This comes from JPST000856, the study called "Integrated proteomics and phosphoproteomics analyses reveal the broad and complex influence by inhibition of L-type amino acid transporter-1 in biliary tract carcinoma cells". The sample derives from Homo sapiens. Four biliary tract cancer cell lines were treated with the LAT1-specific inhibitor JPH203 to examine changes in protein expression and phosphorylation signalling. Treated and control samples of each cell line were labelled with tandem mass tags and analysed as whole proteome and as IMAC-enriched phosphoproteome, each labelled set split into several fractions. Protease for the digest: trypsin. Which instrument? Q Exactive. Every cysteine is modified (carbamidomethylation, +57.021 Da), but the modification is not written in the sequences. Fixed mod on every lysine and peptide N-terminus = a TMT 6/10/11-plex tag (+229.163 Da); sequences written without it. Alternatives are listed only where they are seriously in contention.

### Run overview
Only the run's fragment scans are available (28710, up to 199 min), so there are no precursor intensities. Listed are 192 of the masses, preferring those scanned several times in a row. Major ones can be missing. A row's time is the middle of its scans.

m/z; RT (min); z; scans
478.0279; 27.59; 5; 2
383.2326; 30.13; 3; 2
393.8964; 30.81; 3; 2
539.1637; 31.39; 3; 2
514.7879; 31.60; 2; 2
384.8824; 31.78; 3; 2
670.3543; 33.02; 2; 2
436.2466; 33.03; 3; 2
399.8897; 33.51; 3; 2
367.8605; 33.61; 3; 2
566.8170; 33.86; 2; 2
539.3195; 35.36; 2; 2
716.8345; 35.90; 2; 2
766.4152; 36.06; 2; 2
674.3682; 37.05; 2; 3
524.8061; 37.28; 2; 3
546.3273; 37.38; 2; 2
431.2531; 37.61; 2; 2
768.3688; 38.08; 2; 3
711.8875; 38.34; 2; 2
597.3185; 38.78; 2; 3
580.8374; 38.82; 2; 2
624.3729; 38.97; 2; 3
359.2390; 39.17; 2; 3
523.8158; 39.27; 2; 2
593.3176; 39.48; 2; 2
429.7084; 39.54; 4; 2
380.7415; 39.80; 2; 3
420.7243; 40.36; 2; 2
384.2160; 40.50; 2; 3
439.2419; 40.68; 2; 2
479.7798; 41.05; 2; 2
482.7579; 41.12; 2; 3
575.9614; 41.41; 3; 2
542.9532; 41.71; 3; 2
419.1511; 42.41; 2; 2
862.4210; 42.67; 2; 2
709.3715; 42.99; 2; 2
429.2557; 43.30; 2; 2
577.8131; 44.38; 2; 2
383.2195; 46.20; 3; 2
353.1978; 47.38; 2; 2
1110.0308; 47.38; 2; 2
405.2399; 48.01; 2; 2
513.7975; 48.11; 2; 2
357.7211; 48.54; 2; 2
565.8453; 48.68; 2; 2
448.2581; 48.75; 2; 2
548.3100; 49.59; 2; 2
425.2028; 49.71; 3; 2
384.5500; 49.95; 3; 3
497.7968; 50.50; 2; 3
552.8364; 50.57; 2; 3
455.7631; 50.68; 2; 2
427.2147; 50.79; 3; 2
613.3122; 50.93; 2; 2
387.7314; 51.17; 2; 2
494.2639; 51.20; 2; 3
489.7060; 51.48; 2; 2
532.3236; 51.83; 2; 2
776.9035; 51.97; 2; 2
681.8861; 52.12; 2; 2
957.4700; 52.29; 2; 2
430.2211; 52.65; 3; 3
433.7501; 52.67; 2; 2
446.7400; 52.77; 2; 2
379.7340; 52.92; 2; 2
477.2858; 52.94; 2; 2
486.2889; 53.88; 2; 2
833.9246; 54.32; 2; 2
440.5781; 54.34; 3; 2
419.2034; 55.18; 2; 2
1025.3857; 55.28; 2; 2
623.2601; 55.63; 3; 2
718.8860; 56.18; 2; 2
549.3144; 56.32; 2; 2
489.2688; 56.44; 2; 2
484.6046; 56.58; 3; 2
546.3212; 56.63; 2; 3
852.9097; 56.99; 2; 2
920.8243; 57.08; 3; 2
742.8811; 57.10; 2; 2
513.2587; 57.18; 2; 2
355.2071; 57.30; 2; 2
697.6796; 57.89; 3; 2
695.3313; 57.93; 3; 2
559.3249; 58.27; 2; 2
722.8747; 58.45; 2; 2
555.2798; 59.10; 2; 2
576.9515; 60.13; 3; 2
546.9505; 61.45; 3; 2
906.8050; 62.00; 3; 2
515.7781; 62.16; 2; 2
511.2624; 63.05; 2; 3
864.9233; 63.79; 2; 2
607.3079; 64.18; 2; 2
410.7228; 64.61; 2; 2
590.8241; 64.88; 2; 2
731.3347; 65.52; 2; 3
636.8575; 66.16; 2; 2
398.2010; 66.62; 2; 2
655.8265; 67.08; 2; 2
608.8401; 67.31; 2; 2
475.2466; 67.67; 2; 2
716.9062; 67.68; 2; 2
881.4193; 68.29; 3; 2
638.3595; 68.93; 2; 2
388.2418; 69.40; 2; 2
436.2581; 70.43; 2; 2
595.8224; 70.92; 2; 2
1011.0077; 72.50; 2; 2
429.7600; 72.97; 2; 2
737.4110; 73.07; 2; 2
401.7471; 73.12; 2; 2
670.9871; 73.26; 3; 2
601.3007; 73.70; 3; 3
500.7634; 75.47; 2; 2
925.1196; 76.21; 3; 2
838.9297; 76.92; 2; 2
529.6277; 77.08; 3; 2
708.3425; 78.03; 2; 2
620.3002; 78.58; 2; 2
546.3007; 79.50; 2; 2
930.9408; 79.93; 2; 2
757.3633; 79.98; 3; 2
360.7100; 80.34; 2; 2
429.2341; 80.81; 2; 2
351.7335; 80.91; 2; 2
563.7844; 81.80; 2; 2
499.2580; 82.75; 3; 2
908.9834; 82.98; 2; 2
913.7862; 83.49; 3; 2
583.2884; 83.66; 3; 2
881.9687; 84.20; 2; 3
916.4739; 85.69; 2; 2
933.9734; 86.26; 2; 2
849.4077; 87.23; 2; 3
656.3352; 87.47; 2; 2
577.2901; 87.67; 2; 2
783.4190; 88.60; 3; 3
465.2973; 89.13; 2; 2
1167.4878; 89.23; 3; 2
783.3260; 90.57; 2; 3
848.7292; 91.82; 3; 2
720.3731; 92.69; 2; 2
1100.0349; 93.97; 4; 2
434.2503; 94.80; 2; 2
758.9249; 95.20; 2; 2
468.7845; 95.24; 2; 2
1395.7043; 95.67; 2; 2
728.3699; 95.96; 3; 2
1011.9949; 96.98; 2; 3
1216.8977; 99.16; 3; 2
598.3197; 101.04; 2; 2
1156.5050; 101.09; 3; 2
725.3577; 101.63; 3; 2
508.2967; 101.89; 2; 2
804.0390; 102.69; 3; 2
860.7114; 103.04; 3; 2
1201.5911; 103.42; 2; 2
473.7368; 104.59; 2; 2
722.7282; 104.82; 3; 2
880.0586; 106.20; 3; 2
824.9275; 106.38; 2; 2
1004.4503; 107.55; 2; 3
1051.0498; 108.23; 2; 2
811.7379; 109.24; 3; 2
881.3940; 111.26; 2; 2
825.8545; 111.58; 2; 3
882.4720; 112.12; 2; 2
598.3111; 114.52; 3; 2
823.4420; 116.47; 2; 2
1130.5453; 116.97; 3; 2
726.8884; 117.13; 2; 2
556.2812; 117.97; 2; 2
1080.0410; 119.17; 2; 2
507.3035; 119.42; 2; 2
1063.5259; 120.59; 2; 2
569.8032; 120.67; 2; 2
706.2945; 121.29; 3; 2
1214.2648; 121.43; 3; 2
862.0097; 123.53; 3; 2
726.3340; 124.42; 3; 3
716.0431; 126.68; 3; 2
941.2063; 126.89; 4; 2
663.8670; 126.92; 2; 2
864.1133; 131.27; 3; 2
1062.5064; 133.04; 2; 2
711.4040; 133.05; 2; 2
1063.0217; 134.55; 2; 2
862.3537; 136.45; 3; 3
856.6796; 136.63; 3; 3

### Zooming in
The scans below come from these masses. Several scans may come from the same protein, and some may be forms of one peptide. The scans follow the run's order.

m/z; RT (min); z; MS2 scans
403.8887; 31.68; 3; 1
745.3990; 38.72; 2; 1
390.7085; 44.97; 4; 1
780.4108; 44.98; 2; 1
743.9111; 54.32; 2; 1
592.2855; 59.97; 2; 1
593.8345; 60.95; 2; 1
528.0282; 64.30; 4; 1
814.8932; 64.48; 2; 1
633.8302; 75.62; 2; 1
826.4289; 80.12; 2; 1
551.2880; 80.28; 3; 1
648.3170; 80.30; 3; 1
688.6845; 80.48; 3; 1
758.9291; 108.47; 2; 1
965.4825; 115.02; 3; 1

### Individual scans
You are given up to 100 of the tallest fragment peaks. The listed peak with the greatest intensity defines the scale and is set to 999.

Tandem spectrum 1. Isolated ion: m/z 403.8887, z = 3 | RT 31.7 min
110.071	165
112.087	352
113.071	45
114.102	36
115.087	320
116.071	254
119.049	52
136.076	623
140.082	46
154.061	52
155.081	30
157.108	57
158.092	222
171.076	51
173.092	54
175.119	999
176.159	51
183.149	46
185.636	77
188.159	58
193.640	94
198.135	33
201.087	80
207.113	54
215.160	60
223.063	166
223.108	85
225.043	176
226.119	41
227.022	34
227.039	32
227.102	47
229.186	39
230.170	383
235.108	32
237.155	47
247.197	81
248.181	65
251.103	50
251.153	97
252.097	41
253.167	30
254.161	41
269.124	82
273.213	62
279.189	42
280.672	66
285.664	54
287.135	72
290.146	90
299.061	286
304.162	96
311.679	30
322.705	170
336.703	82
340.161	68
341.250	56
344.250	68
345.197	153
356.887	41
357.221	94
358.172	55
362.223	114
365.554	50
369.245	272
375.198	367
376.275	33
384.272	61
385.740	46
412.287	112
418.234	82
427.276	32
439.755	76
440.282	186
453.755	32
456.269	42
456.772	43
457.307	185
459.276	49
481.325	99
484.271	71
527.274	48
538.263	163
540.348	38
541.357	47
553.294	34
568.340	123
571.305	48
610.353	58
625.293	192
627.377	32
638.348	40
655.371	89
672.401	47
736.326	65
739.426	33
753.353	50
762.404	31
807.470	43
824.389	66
Assignments: 112.087 is Imm-R-NH3 | 136.076 is Imm-Y | 157.108 is y1-H2O | 158.092 is y1-NH3 | 175.119 is y1 | 193.640 is b1^2 | 230.170 is whole tag | 287.135 is y2-NH3 | 304.162 is y2 | 336.703 is b4^2 | 358.172 is y3-NH3 | 375.198 is y3 | 418.234 is b5^2 | 440.282 is b2-NH3 | 453.755 is b6^2 | 457.307 is b2 | 538.263 is y4 | 568.340 is b3-NH3 | 625.293 is y5 | 655.371 is b4-NH3 | 672.401 is b4 | 736.326 is y6-NH3 | 753.353 is y6 | 824.389 is y7
Putative IDs: {"RAQSYAER": 0.99}
Protein: Phosphoribosyl pyrophosphate synthase-associated protein 1 (PRPSAP1, Q14558)

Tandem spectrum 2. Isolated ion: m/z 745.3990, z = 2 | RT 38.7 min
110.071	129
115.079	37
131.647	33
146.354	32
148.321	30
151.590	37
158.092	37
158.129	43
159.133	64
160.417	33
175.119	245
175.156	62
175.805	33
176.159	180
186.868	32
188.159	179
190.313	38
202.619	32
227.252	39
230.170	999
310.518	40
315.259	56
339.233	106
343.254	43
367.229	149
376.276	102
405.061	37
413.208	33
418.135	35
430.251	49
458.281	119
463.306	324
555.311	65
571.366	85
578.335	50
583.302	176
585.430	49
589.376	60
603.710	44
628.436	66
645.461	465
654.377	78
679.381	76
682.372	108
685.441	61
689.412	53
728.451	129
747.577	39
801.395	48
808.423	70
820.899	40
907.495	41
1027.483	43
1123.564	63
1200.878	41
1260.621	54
Assignments: 110.071 is Imm-H | 230.170 is whole tag | 339.233 is a1 | 367.229 is b1 | 376.276 is y1 | 463.306 is y2 | 555.311 is a3 | 578.335 is y3 | 583.302 is b3 | 654.377 is a4 | 679.381 is y4 | 682.372 is b4 | 808.423 is y5 | 907.495 is y6 | 1027.483 is b7 | 1123.564 is y8
Putative IDs: {"HSEVETDSK": 0.99}
Protein: Cell growth-regulating nucleolar protein (LYAR, Q9NX58)

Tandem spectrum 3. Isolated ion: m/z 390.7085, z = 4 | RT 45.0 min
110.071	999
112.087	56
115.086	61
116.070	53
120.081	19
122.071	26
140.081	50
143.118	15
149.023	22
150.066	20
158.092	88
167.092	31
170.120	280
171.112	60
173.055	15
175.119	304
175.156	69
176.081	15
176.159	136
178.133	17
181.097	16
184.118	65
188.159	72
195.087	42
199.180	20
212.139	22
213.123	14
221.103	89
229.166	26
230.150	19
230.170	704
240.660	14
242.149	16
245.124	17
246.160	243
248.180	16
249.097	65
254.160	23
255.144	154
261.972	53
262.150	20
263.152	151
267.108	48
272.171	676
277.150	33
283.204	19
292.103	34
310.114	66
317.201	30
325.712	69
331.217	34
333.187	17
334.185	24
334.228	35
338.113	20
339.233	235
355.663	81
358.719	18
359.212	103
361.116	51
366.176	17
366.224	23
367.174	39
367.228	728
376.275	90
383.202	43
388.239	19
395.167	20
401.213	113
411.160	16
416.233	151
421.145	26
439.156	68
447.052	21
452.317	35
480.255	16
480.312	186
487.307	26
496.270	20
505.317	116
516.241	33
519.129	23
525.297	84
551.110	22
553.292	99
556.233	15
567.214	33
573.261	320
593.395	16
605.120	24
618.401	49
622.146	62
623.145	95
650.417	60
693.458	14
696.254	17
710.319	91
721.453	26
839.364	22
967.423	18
Assignments: 110.071 is Imm-H | 112.087 is Imm-R-NH3 | 143.118 is LG-CO internal | 158.092 is y1-NH3 | 167.092 is HG-CO internal | 171.112 is LG internal | 173.055 is GD internal | 175.119 is y1 | 184.118 is b1^2 | 195.087 is HG internal | 230.170 is whole tag | 240.660 is b2^2 | 242.149 is LGA internal | 249.097 is EH-H2O internal | 254.160 is y2-H2O | 255.144 is y2-NH3 | 267.108 is EH internal | 272.171 is y2 | 310.114 is HGD internal | 325.712 is b4^2 | 339.233 is a1 | 355.663 is y6^2 | 367.228 is b1 | 383.202 is y3-H2O | 395.167 is GAEH internal | 401.213 is y3 | 439.156 is EHGD internal | 452.317 is a2 | 480.312 is b2 | 516.241 is y4 | 556.233 is y5-NH3 | 573.261 is y5 | 593.395 is b3 | 650.417 is b4 | 693.458 is a5 | 710.319 is y6 | 721.453 is b5 | 839.364 is y7 | 967.423 is y9
Putative IDs: {"HLLGAEHGDEPR": 0.99}
Protein: WD repeat-containing protein 18 (WDR18, Q9BV38)

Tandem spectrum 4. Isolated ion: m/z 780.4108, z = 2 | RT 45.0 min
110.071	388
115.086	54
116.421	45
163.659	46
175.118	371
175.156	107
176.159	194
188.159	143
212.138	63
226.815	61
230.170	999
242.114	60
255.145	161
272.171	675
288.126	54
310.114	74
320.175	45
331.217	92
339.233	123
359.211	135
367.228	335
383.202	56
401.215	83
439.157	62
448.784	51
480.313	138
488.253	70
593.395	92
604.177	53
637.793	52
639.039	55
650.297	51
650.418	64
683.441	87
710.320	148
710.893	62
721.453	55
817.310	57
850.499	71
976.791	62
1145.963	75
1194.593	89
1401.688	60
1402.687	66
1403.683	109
The same neutral mass as scan 3, in a different charge state and at about the same time. Recurring here: scan 3's b2, b3, b4, b5, y1, y2, y3 and y6.
Assignments: 110.071 is Imm-H | 175.118 is y1 | 230.170 is whole tag | 255.145 is y2-NH3 | 272.171 is y2 | 310.114 is HGD internal | 339.233 is a1 | 367.228 is b1 | 383.202 is y3-H2O | 401.215 is y3 | 439.157 is EHGD internal | 480.313 is b2 | 593.395 is b3 | 650.418 is b4 | 710.320 is y6 | 721.453 is b5 | 850.499 is b6
Putative IDs: {"HLLGAEHGDEPR": 0.99}
Protein: WD repeat-containing protein 18 (WDR18, Q9BV38)

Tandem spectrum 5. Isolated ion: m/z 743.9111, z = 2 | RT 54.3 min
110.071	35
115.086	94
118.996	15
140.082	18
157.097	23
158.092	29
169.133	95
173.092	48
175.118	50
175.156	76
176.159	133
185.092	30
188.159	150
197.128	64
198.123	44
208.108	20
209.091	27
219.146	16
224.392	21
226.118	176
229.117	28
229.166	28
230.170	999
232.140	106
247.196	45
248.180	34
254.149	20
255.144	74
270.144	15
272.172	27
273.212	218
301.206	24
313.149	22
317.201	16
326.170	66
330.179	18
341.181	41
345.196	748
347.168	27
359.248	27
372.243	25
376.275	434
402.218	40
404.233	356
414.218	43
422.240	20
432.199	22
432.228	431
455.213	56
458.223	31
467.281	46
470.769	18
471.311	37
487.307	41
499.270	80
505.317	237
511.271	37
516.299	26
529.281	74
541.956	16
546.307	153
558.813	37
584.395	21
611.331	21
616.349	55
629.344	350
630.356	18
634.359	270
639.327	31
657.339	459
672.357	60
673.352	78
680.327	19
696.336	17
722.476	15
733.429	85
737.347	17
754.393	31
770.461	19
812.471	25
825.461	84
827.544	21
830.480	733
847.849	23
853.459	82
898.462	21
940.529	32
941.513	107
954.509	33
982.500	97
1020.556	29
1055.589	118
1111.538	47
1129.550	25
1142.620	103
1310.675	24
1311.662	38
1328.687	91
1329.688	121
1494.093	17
Assignments: 157.097 is SP-CO internal | 169.133 is PV-CO internal | 185.092 is SP internal | 197.128 is PV internal | 198.123 is PQ-CO internal | 226.118 is PQ internal | 229.117 is VE internal | 230.170 is whole tag | 313.149 is SPQ internal | 317.201 is a1 | 326.170 is PVE internal | 345.196 is b1 | 359.248 is y1-NH3 | 376.275 is y1 | 404.233 is a2 | 414.218 is b2-H2O | 422.240 is PQPV internal | 432.228 is b2 | 455.213 is PVEE internal | 470.769 is y6-H2O^2 | 487.307 is y2-H2O | 505.317 is y2 | 511.271 is b3-H2O | 529.281 is b3 | 616.349 is y3-H2O | 629.344 is a4 | 634.359 is y3 | 639.327 is b4-H2O | 657.339 is b4 | 680.327 is PQPVEE internal | 733.429 is y4 | 754.393 is b5 | 812.471 is y5-H2O | 825.461 is a6 | 830.480 is y5 | 853.459 is b6 | 940.529 is y6-H2O | 941.513 is y6-NH3 | 954.509 is a7 | 982.500 is b7 | 1055.589 is y7 | 1111.538 is b8 | 1142.620 is y8
Putative IDs: {"DSPQPVEEK": 0.99}
Protein: Ubiquinol-cytochrome c reductase complex assembly factor 1 (UQCC1, Q9NVA1)

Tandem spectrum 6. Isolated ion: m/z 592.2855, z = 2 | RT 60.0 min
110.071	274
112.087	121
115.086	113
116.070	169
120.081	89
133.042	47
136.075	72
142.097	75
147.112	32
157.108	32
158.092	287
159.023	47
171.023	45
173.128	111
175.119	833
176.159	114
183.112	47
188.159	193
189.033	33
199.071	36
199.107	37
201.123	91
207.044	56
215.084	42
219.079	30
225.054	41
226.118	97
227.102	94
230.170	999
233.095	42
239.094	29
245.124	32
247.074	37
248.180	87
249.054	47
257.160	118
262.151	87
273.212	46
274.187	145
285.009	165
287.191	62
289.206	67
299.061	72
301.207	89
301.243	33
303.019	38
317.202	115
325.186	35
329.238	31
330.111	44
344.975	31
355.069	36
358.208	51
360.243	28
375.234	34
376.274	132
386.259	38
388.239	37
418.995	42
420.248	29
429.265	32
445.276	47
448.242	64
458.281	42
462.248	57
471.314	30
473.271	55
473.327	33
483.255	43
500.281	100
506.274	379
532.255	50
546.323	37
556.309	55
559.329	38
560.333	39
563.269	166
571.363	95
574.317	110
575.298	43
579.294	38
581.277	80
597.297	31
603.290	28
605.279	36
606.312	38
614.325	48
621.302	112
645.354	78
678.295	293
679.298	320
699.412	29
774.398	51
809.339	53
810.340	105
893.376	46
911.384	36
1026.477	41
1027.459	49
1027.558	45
Assignments: 112.087 is Imm-R-NH3 | 157.108 is y1-H2O | 158.092 is y1-NH3 | 175.119 is y1 | 230.170 is whole tag | 245.124 is y4-NH3^2 | 257.160 is y2-NH3 | 274.187 is y2 | 289.206 is a1 | 317.202 is b1 | 358.208 is y3-NH3 | 375.234 is y3 | 420.248 is a2 | 448.242 is b2 | 506.274 is y4 | 563.269 is b3 | 603.290 is y5-H2O | 621.302 is y5 | 678.295 is b4 | 809.339 is b5
Putative IDs: {"SMDN[+0.9840]MTVR": 0.99}
Protein: Adrenodoxin, mitochondrial (FDX1, P10109)

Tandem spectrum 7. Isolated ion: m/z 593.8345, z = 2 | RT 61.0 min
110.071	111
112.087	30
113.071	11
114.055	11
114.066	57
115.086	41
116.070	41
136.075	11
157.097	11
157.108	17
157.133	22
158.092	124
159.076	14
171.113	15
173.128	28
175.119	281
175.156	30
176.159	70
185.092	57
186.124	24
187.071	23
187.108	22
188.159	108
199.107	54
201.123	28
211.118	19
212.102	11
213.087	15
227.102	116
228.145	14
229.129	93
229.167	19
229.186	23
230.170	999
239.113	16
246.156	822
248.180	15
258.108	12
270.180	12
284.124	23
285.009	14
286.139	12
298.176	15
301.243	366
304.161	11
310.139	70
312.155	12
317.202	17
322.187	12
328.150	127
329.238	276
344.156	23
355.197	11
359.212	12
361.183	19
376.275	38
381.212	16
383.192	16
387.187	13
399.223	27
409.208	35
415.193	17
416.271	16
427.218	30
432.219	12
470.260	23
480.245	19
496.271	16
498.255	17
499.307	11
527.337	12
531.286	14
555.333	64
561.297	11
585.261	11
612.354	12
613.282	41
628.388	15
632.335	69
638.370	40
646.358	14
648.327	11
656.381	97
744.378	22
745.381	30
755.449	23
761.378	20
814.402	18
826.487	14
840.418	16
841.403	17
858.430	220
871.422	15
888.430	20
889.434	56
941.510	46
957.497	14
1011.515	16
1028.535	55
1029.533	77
Assignments: 112.087 is Imm-R-NH3 | 157.108 is y1-H2O | 158.092 is y1-NH3 | 159.076 is AD-CO internal | 171.113 is VA internal | 173.128 is TV-CO internal | 175.119 is y1 | 187.071 is AD internal | 199.107 is PE-CO internal | 201.123 is TV internal | 227.102 is PE internal | 228.145 is y2-H2O | 229.129 is y2-NH3 | 230.170 is whole tag | 246.156 is y2 | 258.108 is ADA internal | 286.139 is VAD internal | 301.243 is a1 | 310.139 is PET-H2O internal | 328.150 is PET internal | 329.238 is b1 | 344.156 is y3-NH3 | 361.183 is y3 | 387.187 is TVAD internal | 415.193 is y4-NH3 | 427.218 is PETV internal | 432.219 is y4 | 498.255 is PETVA internal | 527.337 is a3 | 531.286 is y5 | 555.333 is b3 | 613.282 is PETVAD internal | 628.388 is a4 | 632.335 is y6 | 638.370 is b4-H2O | 656.381 is b4 | 755.449 is b5 | 761.378 is y7 | 826.487 is b6 | 840.418 is y8-H2O | 841.403 is y8-NH3 | 858.430 is y8 | 941.510 is b7
Putative IDs: {"VPETVADAR": 0.99}
Protein: Adrenodoxin, mitochondrial (FDX1, P10109)

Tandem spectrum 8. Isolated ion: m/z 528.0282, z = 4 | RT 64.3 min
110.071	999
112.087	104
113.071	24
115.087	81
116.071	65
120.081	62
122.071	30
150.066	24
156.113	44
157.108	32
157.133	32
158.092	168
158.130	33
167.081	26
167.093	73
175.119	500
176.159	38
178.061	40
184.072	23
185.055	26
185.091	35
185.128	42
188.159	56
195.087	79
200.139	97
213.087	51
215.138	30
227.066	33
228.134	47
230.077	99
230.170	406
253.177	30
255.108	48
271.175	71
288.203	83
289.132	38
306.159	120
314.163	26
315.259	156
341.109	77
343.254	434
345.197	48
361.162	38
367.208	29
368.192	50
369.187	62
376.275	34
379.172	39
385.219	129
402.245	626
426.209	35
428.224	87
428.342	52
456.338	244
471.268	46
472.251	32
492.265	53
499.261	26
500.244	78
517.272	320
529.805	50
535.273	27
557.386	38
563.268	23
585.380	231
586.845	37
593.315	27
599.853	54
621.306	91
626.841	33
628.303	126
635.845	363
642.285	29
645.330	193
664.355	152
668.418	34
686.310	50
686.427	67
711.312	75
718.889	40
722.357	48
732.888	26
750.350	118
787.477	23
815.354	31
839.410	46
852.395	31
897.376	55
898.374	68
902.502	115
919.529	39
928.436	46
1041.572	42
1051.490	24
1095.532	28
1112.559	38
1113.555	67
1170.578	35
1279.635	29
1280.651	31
Assignments: 110.071 is Imm-H | 112.087 is Imm-R-NH3 | 157.108 is y1-H2O | 158.092 is y1-NH3 | 167.093 is GH-CO internal | 175.119 is y1 | 185.091 is PD-CO internal | 195.087 is GH internal | 200.139 is NL-CO internal | 213.087 is PD internal | 228.134 is NL internal | 230.077 is N[+0.9840]N internal | 230.170 is whole tag | 271.175 is y2-NH3 | 288.203 is y2 | 315.259 is a1 | 343.254 is b1 | 369.187 is DRP internal | 385.219 is y3-NH3 | 402.245 is y3 | 426.209 is RPDG internal | 428.342 is a2 | 456.338 is b2 | 499.261 is y4-H2O | 500.244 is y4-NH3 | 517.272 is y4 | 529.805 is b7^2 | 557.386 is a3 | 585.380 is b3 | 626.841 is b9-H2O^2 | 628.303 is y5-NH3 | 635.845 is b9^2 | 645.330 is y5 | 664.355 is b10^2 | 668.418 is b4-H2O | 686.427 is b4 | 732.888 is b11^2 | 787.477 is b5 | 839.410 is y7 | 902.502 is b6 | 1041.572 is b7-NH3 | 1051.490 is y9
Putative IDs: {"LLETTDRPDGHQN[+0.9840]NLR": 0.99}
Protein: Importin subunit beta-1 (KPNB1, Q14974)

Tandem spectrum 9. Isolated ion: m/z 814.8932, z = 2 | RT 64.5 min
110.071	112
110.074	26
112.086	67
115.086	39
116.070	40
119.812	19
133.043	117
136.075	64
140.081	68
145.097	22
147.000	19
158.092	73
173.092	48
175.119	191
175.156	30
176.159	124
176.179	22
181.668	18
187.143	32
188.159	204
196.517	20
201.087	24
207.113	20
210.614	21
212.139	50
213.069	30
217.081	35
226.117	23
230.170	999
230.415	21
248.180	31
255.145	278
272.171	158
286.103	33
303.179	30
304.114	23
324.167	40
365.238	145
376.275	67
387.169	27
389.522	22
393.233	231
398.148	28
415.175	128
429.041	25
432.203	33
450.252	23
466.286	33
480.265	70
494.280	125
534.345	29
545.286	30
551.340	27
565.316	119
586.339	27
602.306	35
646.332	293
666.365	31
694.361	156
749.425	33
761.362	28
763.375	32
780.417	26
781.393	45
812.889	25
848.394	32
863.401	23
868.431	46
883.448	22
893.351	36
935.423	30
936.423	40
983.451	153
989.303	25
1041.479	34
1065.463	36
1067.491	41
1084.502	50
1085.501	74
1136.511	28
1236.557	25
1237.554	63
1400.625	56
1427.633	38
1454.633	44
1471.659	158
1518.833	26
Assignments: 112.086 is Imm-R-NH3 | 133.043 is Imm-C(cam) | 136.075 is Imm-Y | 145.097 is TA-CO internal | 158.092 is y1-NH3 | 173.092 is TA internal | 175.119 is y1 | 201.087 is AE internal | 217.081 is ES internal | 230.170 is whole tag | 255.145 is y2-NH3 | 272.171 is y2 | 286.103 is ESS-H2O internal | 304.114 is ESS internal | 365.238 is a1 | 393.233 is b1 | 415.175 is y3-NH3 | 432.203 is y3 | 466.286 is a2 | 494.280 is b2 | 545.286 is y4 | 565.316 is b3 | 646.332 is y5 | 666.365 is a4 | 694.361 is b4 | 761.362 is y6 | 763.375 is b5-H2O | 781.393 is b5 | 848.394 is y7 | 868.431 is b6 | 935.423 is y8 | 983.451 is b7 | 1084.502 is b8 | 1236.557 is y11
Putative IDs: {"YTAESSDTLCPR": 0.99}
Protein: Isoleucine--tRNA ligase, mitochondrial (IARS2, Q9NSE4)

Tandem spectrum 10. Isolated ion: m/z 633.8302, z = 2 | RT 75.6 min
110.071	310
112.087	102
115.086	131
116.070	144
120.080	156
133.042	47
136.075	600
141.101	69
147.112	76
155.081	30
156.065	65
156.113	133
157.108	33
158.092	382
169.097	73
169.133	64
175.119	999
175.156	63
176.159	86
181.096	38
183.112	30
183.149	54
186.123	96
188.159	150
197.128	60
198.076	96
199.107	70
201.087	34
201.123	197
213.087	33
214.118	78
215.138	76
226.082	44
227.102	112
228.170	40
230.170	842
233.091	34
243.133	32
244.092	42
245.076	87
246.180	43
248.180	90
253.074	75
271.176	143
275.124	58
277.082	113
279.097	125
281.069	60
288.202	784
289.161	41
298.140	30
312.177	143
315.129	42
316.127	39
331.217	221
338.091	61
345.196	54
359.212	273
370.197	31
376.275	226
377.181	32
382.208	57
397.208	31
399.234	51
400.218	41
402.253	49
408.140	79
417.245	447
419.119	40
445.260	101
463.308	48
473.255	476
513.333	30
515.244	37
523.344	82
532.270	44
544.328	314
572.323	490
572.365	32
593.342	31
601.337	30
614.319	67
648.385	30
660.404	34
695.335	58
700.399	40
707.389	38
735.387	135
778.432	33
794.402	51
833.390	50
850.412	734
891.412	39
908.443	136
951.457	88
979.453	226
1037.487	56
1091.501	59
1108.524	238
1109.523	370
Assignments: 112.087 is Imm-R-NH3 | 136.075 is Imm-Y | 157.108 is y1-H2O | 158.092 is y1-NH3 | 175.119 is y1 | 186.123 is NV-CO internal | 214.118 is NV internal | 215.138 is EL-CO internal | 230.170 is whole tag | 243.133 is EL internal | 245.076 is DE internal | 271.176 is y2-NH3 | 279.097 is YD internal | 288.202 is y2 | 331.217 is a1 | 359.212 is b1 | 377.181 is NVY internal | 399.234 is y3-H2O | 400.218 is y3-NH3 | 408.140 is YDE internal | 417.245 is y3 | 445.260 is a2 | 473.255 is b2 | 515.244 is y4-NH3 | 532.270 is y4 | 544.328 is a3 | 572.323 is b3 | 695.335 is y5 | 707.389 is a4 | 735.387 is b4 | 794.402 is y6 | 833.390 is b5-NH3 | 850.412 is b5 | 891.412 is y7-NH3 | 908.443 is y7 | 951.457 is a6 | 979.453 is b6
Putative IDs: {"ENVYDELR": 0.99}
Protein: SWI/SNF-related matrix-associated actin-dependent regulator of chromatin subfamily A member 5 (SMARCA5, O60264)

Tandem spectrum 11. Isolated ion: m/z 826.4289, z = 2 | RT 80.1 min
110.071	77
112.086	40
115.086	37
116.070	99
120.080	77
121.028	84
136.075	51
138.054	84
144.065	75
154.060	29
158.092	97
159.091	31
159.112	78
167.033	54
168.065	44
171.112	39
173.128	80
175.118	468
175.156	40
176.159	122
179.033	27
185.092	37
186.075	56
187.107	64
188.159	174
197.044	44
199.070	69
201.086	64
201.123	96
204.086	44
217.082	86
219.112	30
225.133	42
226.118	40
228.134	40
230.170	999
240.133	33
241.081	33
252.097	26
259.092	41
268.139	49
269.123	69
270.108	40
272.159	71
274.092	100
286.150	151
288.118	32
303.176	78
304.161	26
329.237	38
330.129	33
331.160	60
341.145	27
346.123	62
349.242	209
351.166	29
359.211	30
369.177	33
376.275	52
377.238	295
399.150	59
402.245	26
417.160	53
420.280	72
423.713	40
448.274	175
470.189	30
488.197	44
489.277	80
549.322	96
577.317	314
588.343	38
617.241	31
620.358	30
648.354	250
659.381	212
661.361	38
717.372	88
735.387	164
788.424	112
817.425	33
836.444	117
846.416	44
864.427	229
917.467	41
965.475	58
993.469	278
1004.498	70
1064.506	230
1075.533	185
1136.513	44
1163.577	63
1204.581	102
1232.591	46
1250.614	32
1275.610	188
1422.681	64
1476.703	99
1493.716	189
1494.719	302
Assignments: 112.086 is Imm-R-NH3 | 120.080 is Imm-F | 158.092 is y1-NH3 | 159.112 is VS-CO internal | 171.112 is AV internal | 175.118 is y1 | 187.107 is VS internal | 199.070 is SE-H2O internal | 201.086 is AE internal | 217.082 is SE internal | 228.134 is VQ internal | 230.170 is whole tag | 241.081 is EE-H2O internal | 259.092 is EE internal | 270.108 is EAS-H2O internal | 286.150 is y2-NH3 | 288.118 is EAS internal | 303.176 is y2 | 330.129 is EEA internal | 346.123 is SEE internal | 349.242 is a1 | 377.238 is b1 | 402.245 is y3 | 417.160 is EASE internal | 420.280 is a2 | 448.274 is b2 | 489.277 is y4 | 549.322 is a3 | 577.317 is b3 | 588.343 is y5 | 620.358 is a4 | 648.354 is b4 | 659.381 is y6 | 717.372 is b5-H2O | 735.387 is b5 | 788.424 is y7 | 817.425 is parent-H2O^2 | 846.416 is b6-H2O | 864.427 is b6 | 917.467 is y8 | 965.475 is a7 | 993.469 is b7 | 1004.498 is y9 | 1064.506 is b8 | 1075.533 is y10 | 1163.577 is b9 | 1204.581 is y11 | 1232.591 is b10-H2O | 1250.614 is b10 | 1275.610 is y12
Putative IDs: {"FAEASEEAVSVQR": 0.99}
Protein: CAP-Gly domain-containing linker protein 1 (CLIP1, P30622)

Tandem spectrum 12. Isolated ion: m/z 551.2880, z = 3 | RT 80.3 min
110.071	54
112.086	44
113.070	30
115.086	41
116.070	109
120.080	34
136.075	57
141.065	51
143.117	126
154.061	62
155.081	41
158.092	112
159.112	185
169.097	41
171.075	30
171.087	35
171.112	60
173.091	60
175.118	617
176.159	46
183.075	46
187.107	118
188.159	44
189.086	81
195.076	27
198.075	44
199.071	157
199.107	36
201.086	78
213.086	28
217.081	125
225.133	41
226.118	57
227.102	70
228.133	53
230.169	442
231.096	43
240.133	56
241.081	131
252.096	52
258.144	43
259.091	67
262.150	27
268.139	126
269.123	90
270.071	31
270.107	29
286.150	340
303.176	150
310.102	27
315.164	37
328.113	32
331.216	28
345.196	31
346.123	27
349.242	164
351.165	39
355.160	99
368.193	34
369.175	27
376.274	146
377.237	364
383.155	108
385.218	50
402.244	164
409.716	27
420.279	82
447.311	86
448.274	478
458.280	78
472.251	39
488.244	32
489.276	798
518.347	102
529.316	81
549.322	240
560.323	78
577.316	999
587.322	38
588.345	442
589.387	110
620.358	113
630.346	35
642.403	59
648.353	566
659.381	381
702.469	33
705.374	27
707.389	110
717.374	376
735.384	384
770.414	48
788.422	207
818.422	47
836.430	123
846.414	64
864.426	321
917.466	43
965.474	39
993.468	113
Same neutral mass as scan 11, at another charge and at about the same time. Shared peaks include scan 11's y1, y2, y3, y4, y5, y6, y7 and y8.
Assignments: 112.086 is Imm-R-NH3 | 120.080 is Imm-F | 143.117 is AV-CO internal | 158.092 is y1-NH3 | 159.112 is VS-CO internal | 169.097 is VS-H2O internal | 171.112 is AV internal | 173.091 is AE-CO internal | 175.118 is y1 | 183.075 is AE-H2O internal | 187.107 is VS internal | 189.086 is SE-CO internal | 199.071 is SE-H2O internal | 201.086 is AE internal | 217.081 is SE internal | 228.133 is VQ internal | 230.169 is whole tag | 231.096 is EE-CO internal | 240.133 is AVS-H2O internal | 241.081 is EE-H2O internal | 258.144 is AVS internal | 259.091 is EE internal | 286.150 is y2-NH3 | 303.176 is y2 | 315.164 is SVQ internal | 328.113 is SEE-H2O internal | 346.123 is SEE internal | 349.242 is a1 | 377.237 is b1 | 385.218 is y3-NH3 | 402.244 is y3 | 420.279 is a2 | 448.274 is b2 | 472.251 is y4-NH3 | 489.276 is y4 | 549.322 is a3 | 577.316 is b3 | 588.345 is y5 | 620.358 is a4 | 630.346 is b4-H2O | 648.353 is b4 | 659.381 is y6 | 707.389 is a5 | 717.374 is b5-H2O | 735.384 is b5 | 770.414 is y7-H2O | 788.422 is y7 | 836.430 is a6 | 846.414 is b6-H2O | 864.426 is b6 | 917.466 is y8 | 965.474 is a7 | 993.468 is b7
Putative IDs: {"FAEASEEAVSVQR": 0.99}
Protein: CAP-Gly domain-containing linker protein 1 (CLIP1, P30622)

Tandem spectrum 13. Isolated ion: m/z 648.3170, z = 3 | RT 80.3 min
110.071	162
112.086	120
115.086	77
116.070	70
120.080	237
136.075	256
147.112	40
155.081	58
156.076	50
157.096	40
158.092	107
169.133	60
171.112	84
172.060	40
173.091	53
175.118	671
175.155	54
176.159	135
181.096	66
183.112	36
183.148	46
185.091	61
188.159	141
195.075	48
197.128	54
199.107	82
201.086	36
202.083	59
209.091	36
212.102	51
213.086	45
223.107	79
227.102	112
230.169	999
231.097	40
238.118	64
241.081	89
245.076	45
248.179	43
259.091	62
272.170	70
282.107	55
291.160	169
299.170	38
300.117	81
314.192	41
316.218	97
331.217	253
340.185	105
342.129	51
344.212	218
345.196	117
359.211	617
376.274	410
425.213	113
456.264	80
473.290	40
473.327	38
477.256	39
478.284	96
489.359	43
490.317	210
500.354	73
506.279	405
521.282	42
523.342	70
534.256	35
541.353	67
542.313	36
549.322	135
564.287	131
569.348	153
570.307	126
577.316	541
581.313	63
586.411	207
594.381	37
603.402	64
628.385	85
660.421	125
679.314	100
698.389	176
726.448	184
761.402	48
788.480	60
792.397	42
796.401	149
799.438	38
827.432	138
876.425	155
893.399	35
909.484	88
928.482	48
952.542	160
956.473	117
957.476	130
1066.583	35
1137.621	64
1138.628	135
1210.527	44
Assignments: 112.086 is Imm-R-NH3 | 120.080 is Imm-F | 136.075 is Imm-Y | 158.092 is y1-NH3 | 175.118 is y1 | 230.169 is whole tag | 282.107 is PSD-H2O internal | 291.160 is y4^2 | 300.117 is PSD internal | 314.192 is y2-NH3 | 331.217 is y2 | 359.211 is b1 | 477.256 is y3-NH3 | 478.284 is a2 | 506.279 is b2 | 534.256 is y8^2 | 549.322 is a3 | 564.287 is y4-NH3 | 577.316 is b3 | 581.313 is y4 | 679.314 is y5-NH3 | 761.402 is b5 | 792.397 is y6-NH3 | 876.425 is b6
Putative IDs: {"EFAPSDEELDSYRR": 0.99}
Protein: Sperm-associated antigen 7 (SPAG7, O75391)
Probably co-isolated: EPIEEEPTGAGLNK (3+, m/z 648.02): 376.274 is y1 | 456.264 is b2 | 490.317 is y2 | 569.348 is b3 | 603.402 is y3 | 660.421 is y4 | 698.389 is b4 | 788.480 is y6 | 827.432 is b5 | 956.473 is b6

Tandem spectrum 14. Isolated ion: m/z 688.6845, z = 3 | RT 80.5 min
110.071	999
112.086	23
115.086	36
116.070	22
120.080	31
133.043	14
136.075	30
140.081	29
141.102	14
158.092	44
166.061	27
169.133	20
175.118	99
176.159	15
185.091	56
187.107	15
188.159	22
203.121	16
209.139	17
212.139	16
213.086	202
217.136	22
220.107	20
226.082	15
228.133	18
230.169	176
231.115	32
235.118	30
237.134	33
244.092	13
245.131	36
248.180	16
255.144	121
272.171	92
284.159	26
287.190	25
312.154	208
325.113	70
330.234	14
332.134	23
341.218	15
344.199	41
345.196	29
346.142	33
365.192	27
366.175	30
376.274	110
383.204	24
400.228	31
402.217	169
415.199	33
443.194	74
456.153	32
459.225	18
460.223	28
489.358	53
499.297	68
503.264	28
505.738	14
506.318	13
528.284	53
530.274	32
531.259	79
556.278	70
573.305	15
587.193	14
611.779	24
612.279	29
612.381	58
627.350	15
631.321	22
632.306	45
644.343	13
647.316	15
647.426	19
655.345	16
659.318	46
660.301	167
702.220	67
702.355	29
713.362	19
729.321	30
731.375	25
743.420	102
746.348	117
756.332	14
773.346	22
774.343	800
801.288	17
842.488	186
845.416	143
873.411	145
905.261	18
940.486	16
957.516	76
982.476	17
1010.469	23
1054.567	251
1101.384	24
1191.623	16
Assignments: 110.071 is Imm-H | 112.086 is Imm-R-NH3 | 158.092 is y1-NH3 | 175.118 is y1 | 185.091 is PD-CO internal | 203.121 is VM-CO internal | 209.139 is VH-CO internal | 213.086 is PD internal | 217.136 is ML-CO internal | 228.133 is VQ internal | 230.169 is whole tag | 231.115 is VM internal | 235.118 is HP internal | 237.134 is VH internal | 244.092 is DQ internal | 245.131 is ML internal | 255.144 is y2-NH3 | 272.171 is y2 | 287.190 is b1 | 312.154 is PDV internal | 341.218 is LVQ internal | 344.199 is VML internal | 346.142 is DVM internal | 383.204 is y3-NH3 | 400.228 is y3 | 402.217 is b2 | 443.194 is PDVM internal | 459.225 is DVML internal | 499.297 is y4 | 505.738 is b7^2 | 530.274 is b3 | 556.278 is PDVML internal | 611.779 is b9^2 | 612.279 is b9^2 13C | 612.381 is y5 | 631.321 is a4 | 655.345 is PDVMLV internal | 659.318 is b4 | 743.420 is y6 | 746.348 is a5 | 756.332 is b5-H2O | 774.343 is b5 | 842.488 is y7 | 845.416 is a6 | 873.411 is b6 | 940.486 is y8-NH3 | 957.516 is y8 | 982.476 is a7 | 1010.469 is b7 | 1054.567 is y9 | 1191.623 is y10
Putative IDs: {"GDQEN[+0.9840]VHPDVMLVQPR": 0.80, "GDQ[+0.9840]ENVHPDVMLVQPR": 0.20}
Localization is not certain.
Protein: Importin subunit beta-1 (KPNB1, Q14974)

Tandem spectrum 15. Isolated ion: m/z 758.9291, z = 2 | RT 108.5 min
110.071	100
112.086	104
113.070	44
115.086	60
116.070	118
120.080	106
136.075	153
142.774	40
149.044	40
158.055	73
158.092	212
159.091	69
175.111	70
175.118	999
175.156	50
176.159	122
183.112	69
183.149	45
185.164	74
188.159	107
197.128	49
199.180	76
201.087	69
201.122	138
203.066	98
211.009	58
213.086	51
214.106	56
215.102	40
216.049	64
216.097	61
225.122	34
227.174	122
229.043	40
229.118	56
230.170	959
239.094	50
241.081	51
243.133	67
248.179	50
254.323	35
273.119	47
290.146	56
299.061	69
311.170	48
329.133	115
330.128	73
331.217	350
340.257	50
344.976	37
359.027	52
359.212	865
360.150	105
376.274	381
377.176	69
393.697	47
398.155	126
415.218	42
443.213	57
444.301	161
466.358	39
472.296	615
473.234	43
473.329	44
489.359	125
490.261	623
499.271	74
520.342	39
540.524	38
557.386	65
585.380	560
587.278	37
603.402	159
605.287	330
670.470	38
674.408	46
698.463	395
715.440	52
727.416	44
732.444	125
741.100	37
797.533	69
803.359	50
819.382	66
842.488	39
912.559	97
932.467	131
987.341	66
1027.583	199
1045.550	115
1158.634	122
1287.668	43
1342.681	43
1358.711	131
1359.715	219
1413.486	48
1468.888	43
Assignments: 112.086 is Imm-R-NH3 | 158.092 is y1-NH3 | 175.118 is y1 | 183.112 is LS-H2O internal | 199.180 is II-CO internal | 201.122 is LS internal | 203.066 is SD internal | 215.102 is VD internal | 227.174 is II internal | 229.118 is DL internal | 230.170 is whole tag | 273.119 is y2-NH3 | 290.146 is y2 | 330.128 is VDD internal | 331.217 is a1 | 340.257 is IIL internal | 359.212 is b1 | 360.150 is y3-NH3 | 377.176 is y3 | 443.213 is LVDD internal | 444.301 is a2 | 472.296 is b2 | 473.234 is y4-NH3 | 490.261 is y4 | 557.386 is a3 | 585.380 is b3 | 587.278 is y5-H2O | 605.287 is y5 | 670.470 is a4 | 698.463 is b4 | 797.533 is b5 | 819.382 is y7 | 912.559 is b6 | 932.467 is y8 | 1027.583 is b7 | 1045.550 is y9 | 1158.634 is y10
Putative IDs: {"EIILVDDLSDR": 0.90}
Protein: Polypeptide N-acetylgalactosaminyltransferase 4 (GALNT4, Q8N4A0)

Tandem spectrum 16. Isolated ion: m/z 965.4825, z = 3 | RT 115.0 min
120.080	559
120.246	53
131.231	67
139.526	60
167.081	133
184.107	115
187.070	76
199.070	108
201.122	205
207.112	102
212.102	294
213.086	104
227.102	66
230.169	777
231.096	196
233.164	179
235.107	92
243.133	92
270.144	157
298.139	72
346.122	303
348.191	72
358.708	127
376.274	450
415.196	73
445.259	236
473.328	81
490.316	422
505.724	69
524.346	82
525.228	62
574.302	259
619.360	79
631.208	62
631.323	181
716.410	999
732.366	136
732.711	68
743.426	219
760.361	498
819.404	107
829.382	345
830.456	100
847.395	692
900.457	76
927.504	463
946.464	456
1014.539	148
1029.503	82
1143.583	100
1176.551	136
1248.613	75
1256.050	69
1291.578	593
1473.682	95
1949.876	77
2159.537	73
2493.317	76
Assignments: 120.080 is Imm-F | 184.107 is PN-CO internal | 187.070 is EG internal | 201.122 is VT internal | 207.112 is SF-CO internal | 212.102 is PN internal | 213.086 is TE-H2O internal | 227.102 is PE internal | 230.169 is whole tag | 231.096 is TE internal | 235.107 is SF internal | 243.133 is LE internal | 346.122 is TED internal | 348.191 is ISF internal | 358.708 is y4^2 | 376.274 is y1 | 445.259 is b2 | 490.316 is y2 | 574.302 is b3 | 619.360 is y3 | 631.323 is b4 | 716.410 is y4 | 732.366 is a5 | 760.361 is b5 | 819.404 is a6 | 829.382 is b6-H2O | 830.456 is y5 | 847.395 is b6 | 927.504 is y6 | 946.464 is b7 | 1014.539 is y7 | 1029.503 is b8-H2O | 1143.583 is y8 | 1176.551 is b9 | 1291.578 is b10 | 1473.682 is b12-H2O
Putative IDs: {"SQEGESVTEDISFLESPNPENK": 0.99}
Protein: Protein sel-1 homolog 1 (SEL1L, Q9UBV2)

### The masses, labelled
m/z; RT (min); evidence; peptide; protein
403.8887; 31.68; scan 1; RAQSYAER; PRPSAP1
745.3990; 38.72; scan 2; HSEVETDSK; LYAR
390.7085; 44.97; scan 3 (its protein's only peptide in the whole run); HLLGAEHGDEPR; WDR18 (rests on one peptide)
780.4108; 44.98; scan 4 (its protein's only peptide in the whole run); HLLGAEHGDEPR; WDR18 (rests on one peptide)
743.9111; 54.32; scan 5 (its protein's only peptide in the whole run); DSPQPVEEK; UQCC1 (rests on one peptide)
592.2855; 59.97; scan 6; SMDN[+0.9840]MTVR; FDX1
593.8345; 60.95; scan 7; VPETVADAR; FDX1
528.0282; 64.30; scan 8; LLETTDRPDGHQN[+0.9840]NLR; KPNB1
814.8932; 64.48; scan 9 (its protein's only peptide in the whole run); YTAESSDTLCPR; IARS2 (rests on one peptide)
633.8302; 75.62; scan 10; ENVYDELR; SMARCA5
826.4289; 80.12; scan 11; FAEASEEAVSVQR; CLIP1
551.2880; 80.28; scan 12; FAEASEEAVSVQR; CLIP1
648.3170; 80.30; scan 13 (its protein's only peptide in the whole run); EFAPSDEELDSYRR; SPAG7 (rests on one peptide)
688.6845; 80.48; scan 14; GDQEN[+0.9840]VHPDVMLVQPR (site uncertain); KPNB1
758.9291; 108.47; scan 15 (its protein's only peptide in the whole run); EIILVDDLSDR; GALNT4 (rests on one peptide)
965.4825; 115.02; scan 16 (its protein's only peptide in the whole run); SQEGESVTEDISFLESPNPENK; SEL1L (rests on one peptide)

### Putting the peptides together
- Scans 6 and 7: 2 peptides of Adrenodoxin, mitochondrial (FDX1, P10109). These scans cover residues 159-175 of its 184 residues.
- Scans 8 and 14: 2 peptides of Importin subunit beta-1 (KPNB1, Q14974). These scans cover residues 510-525 and 778-793 of its 876 residues.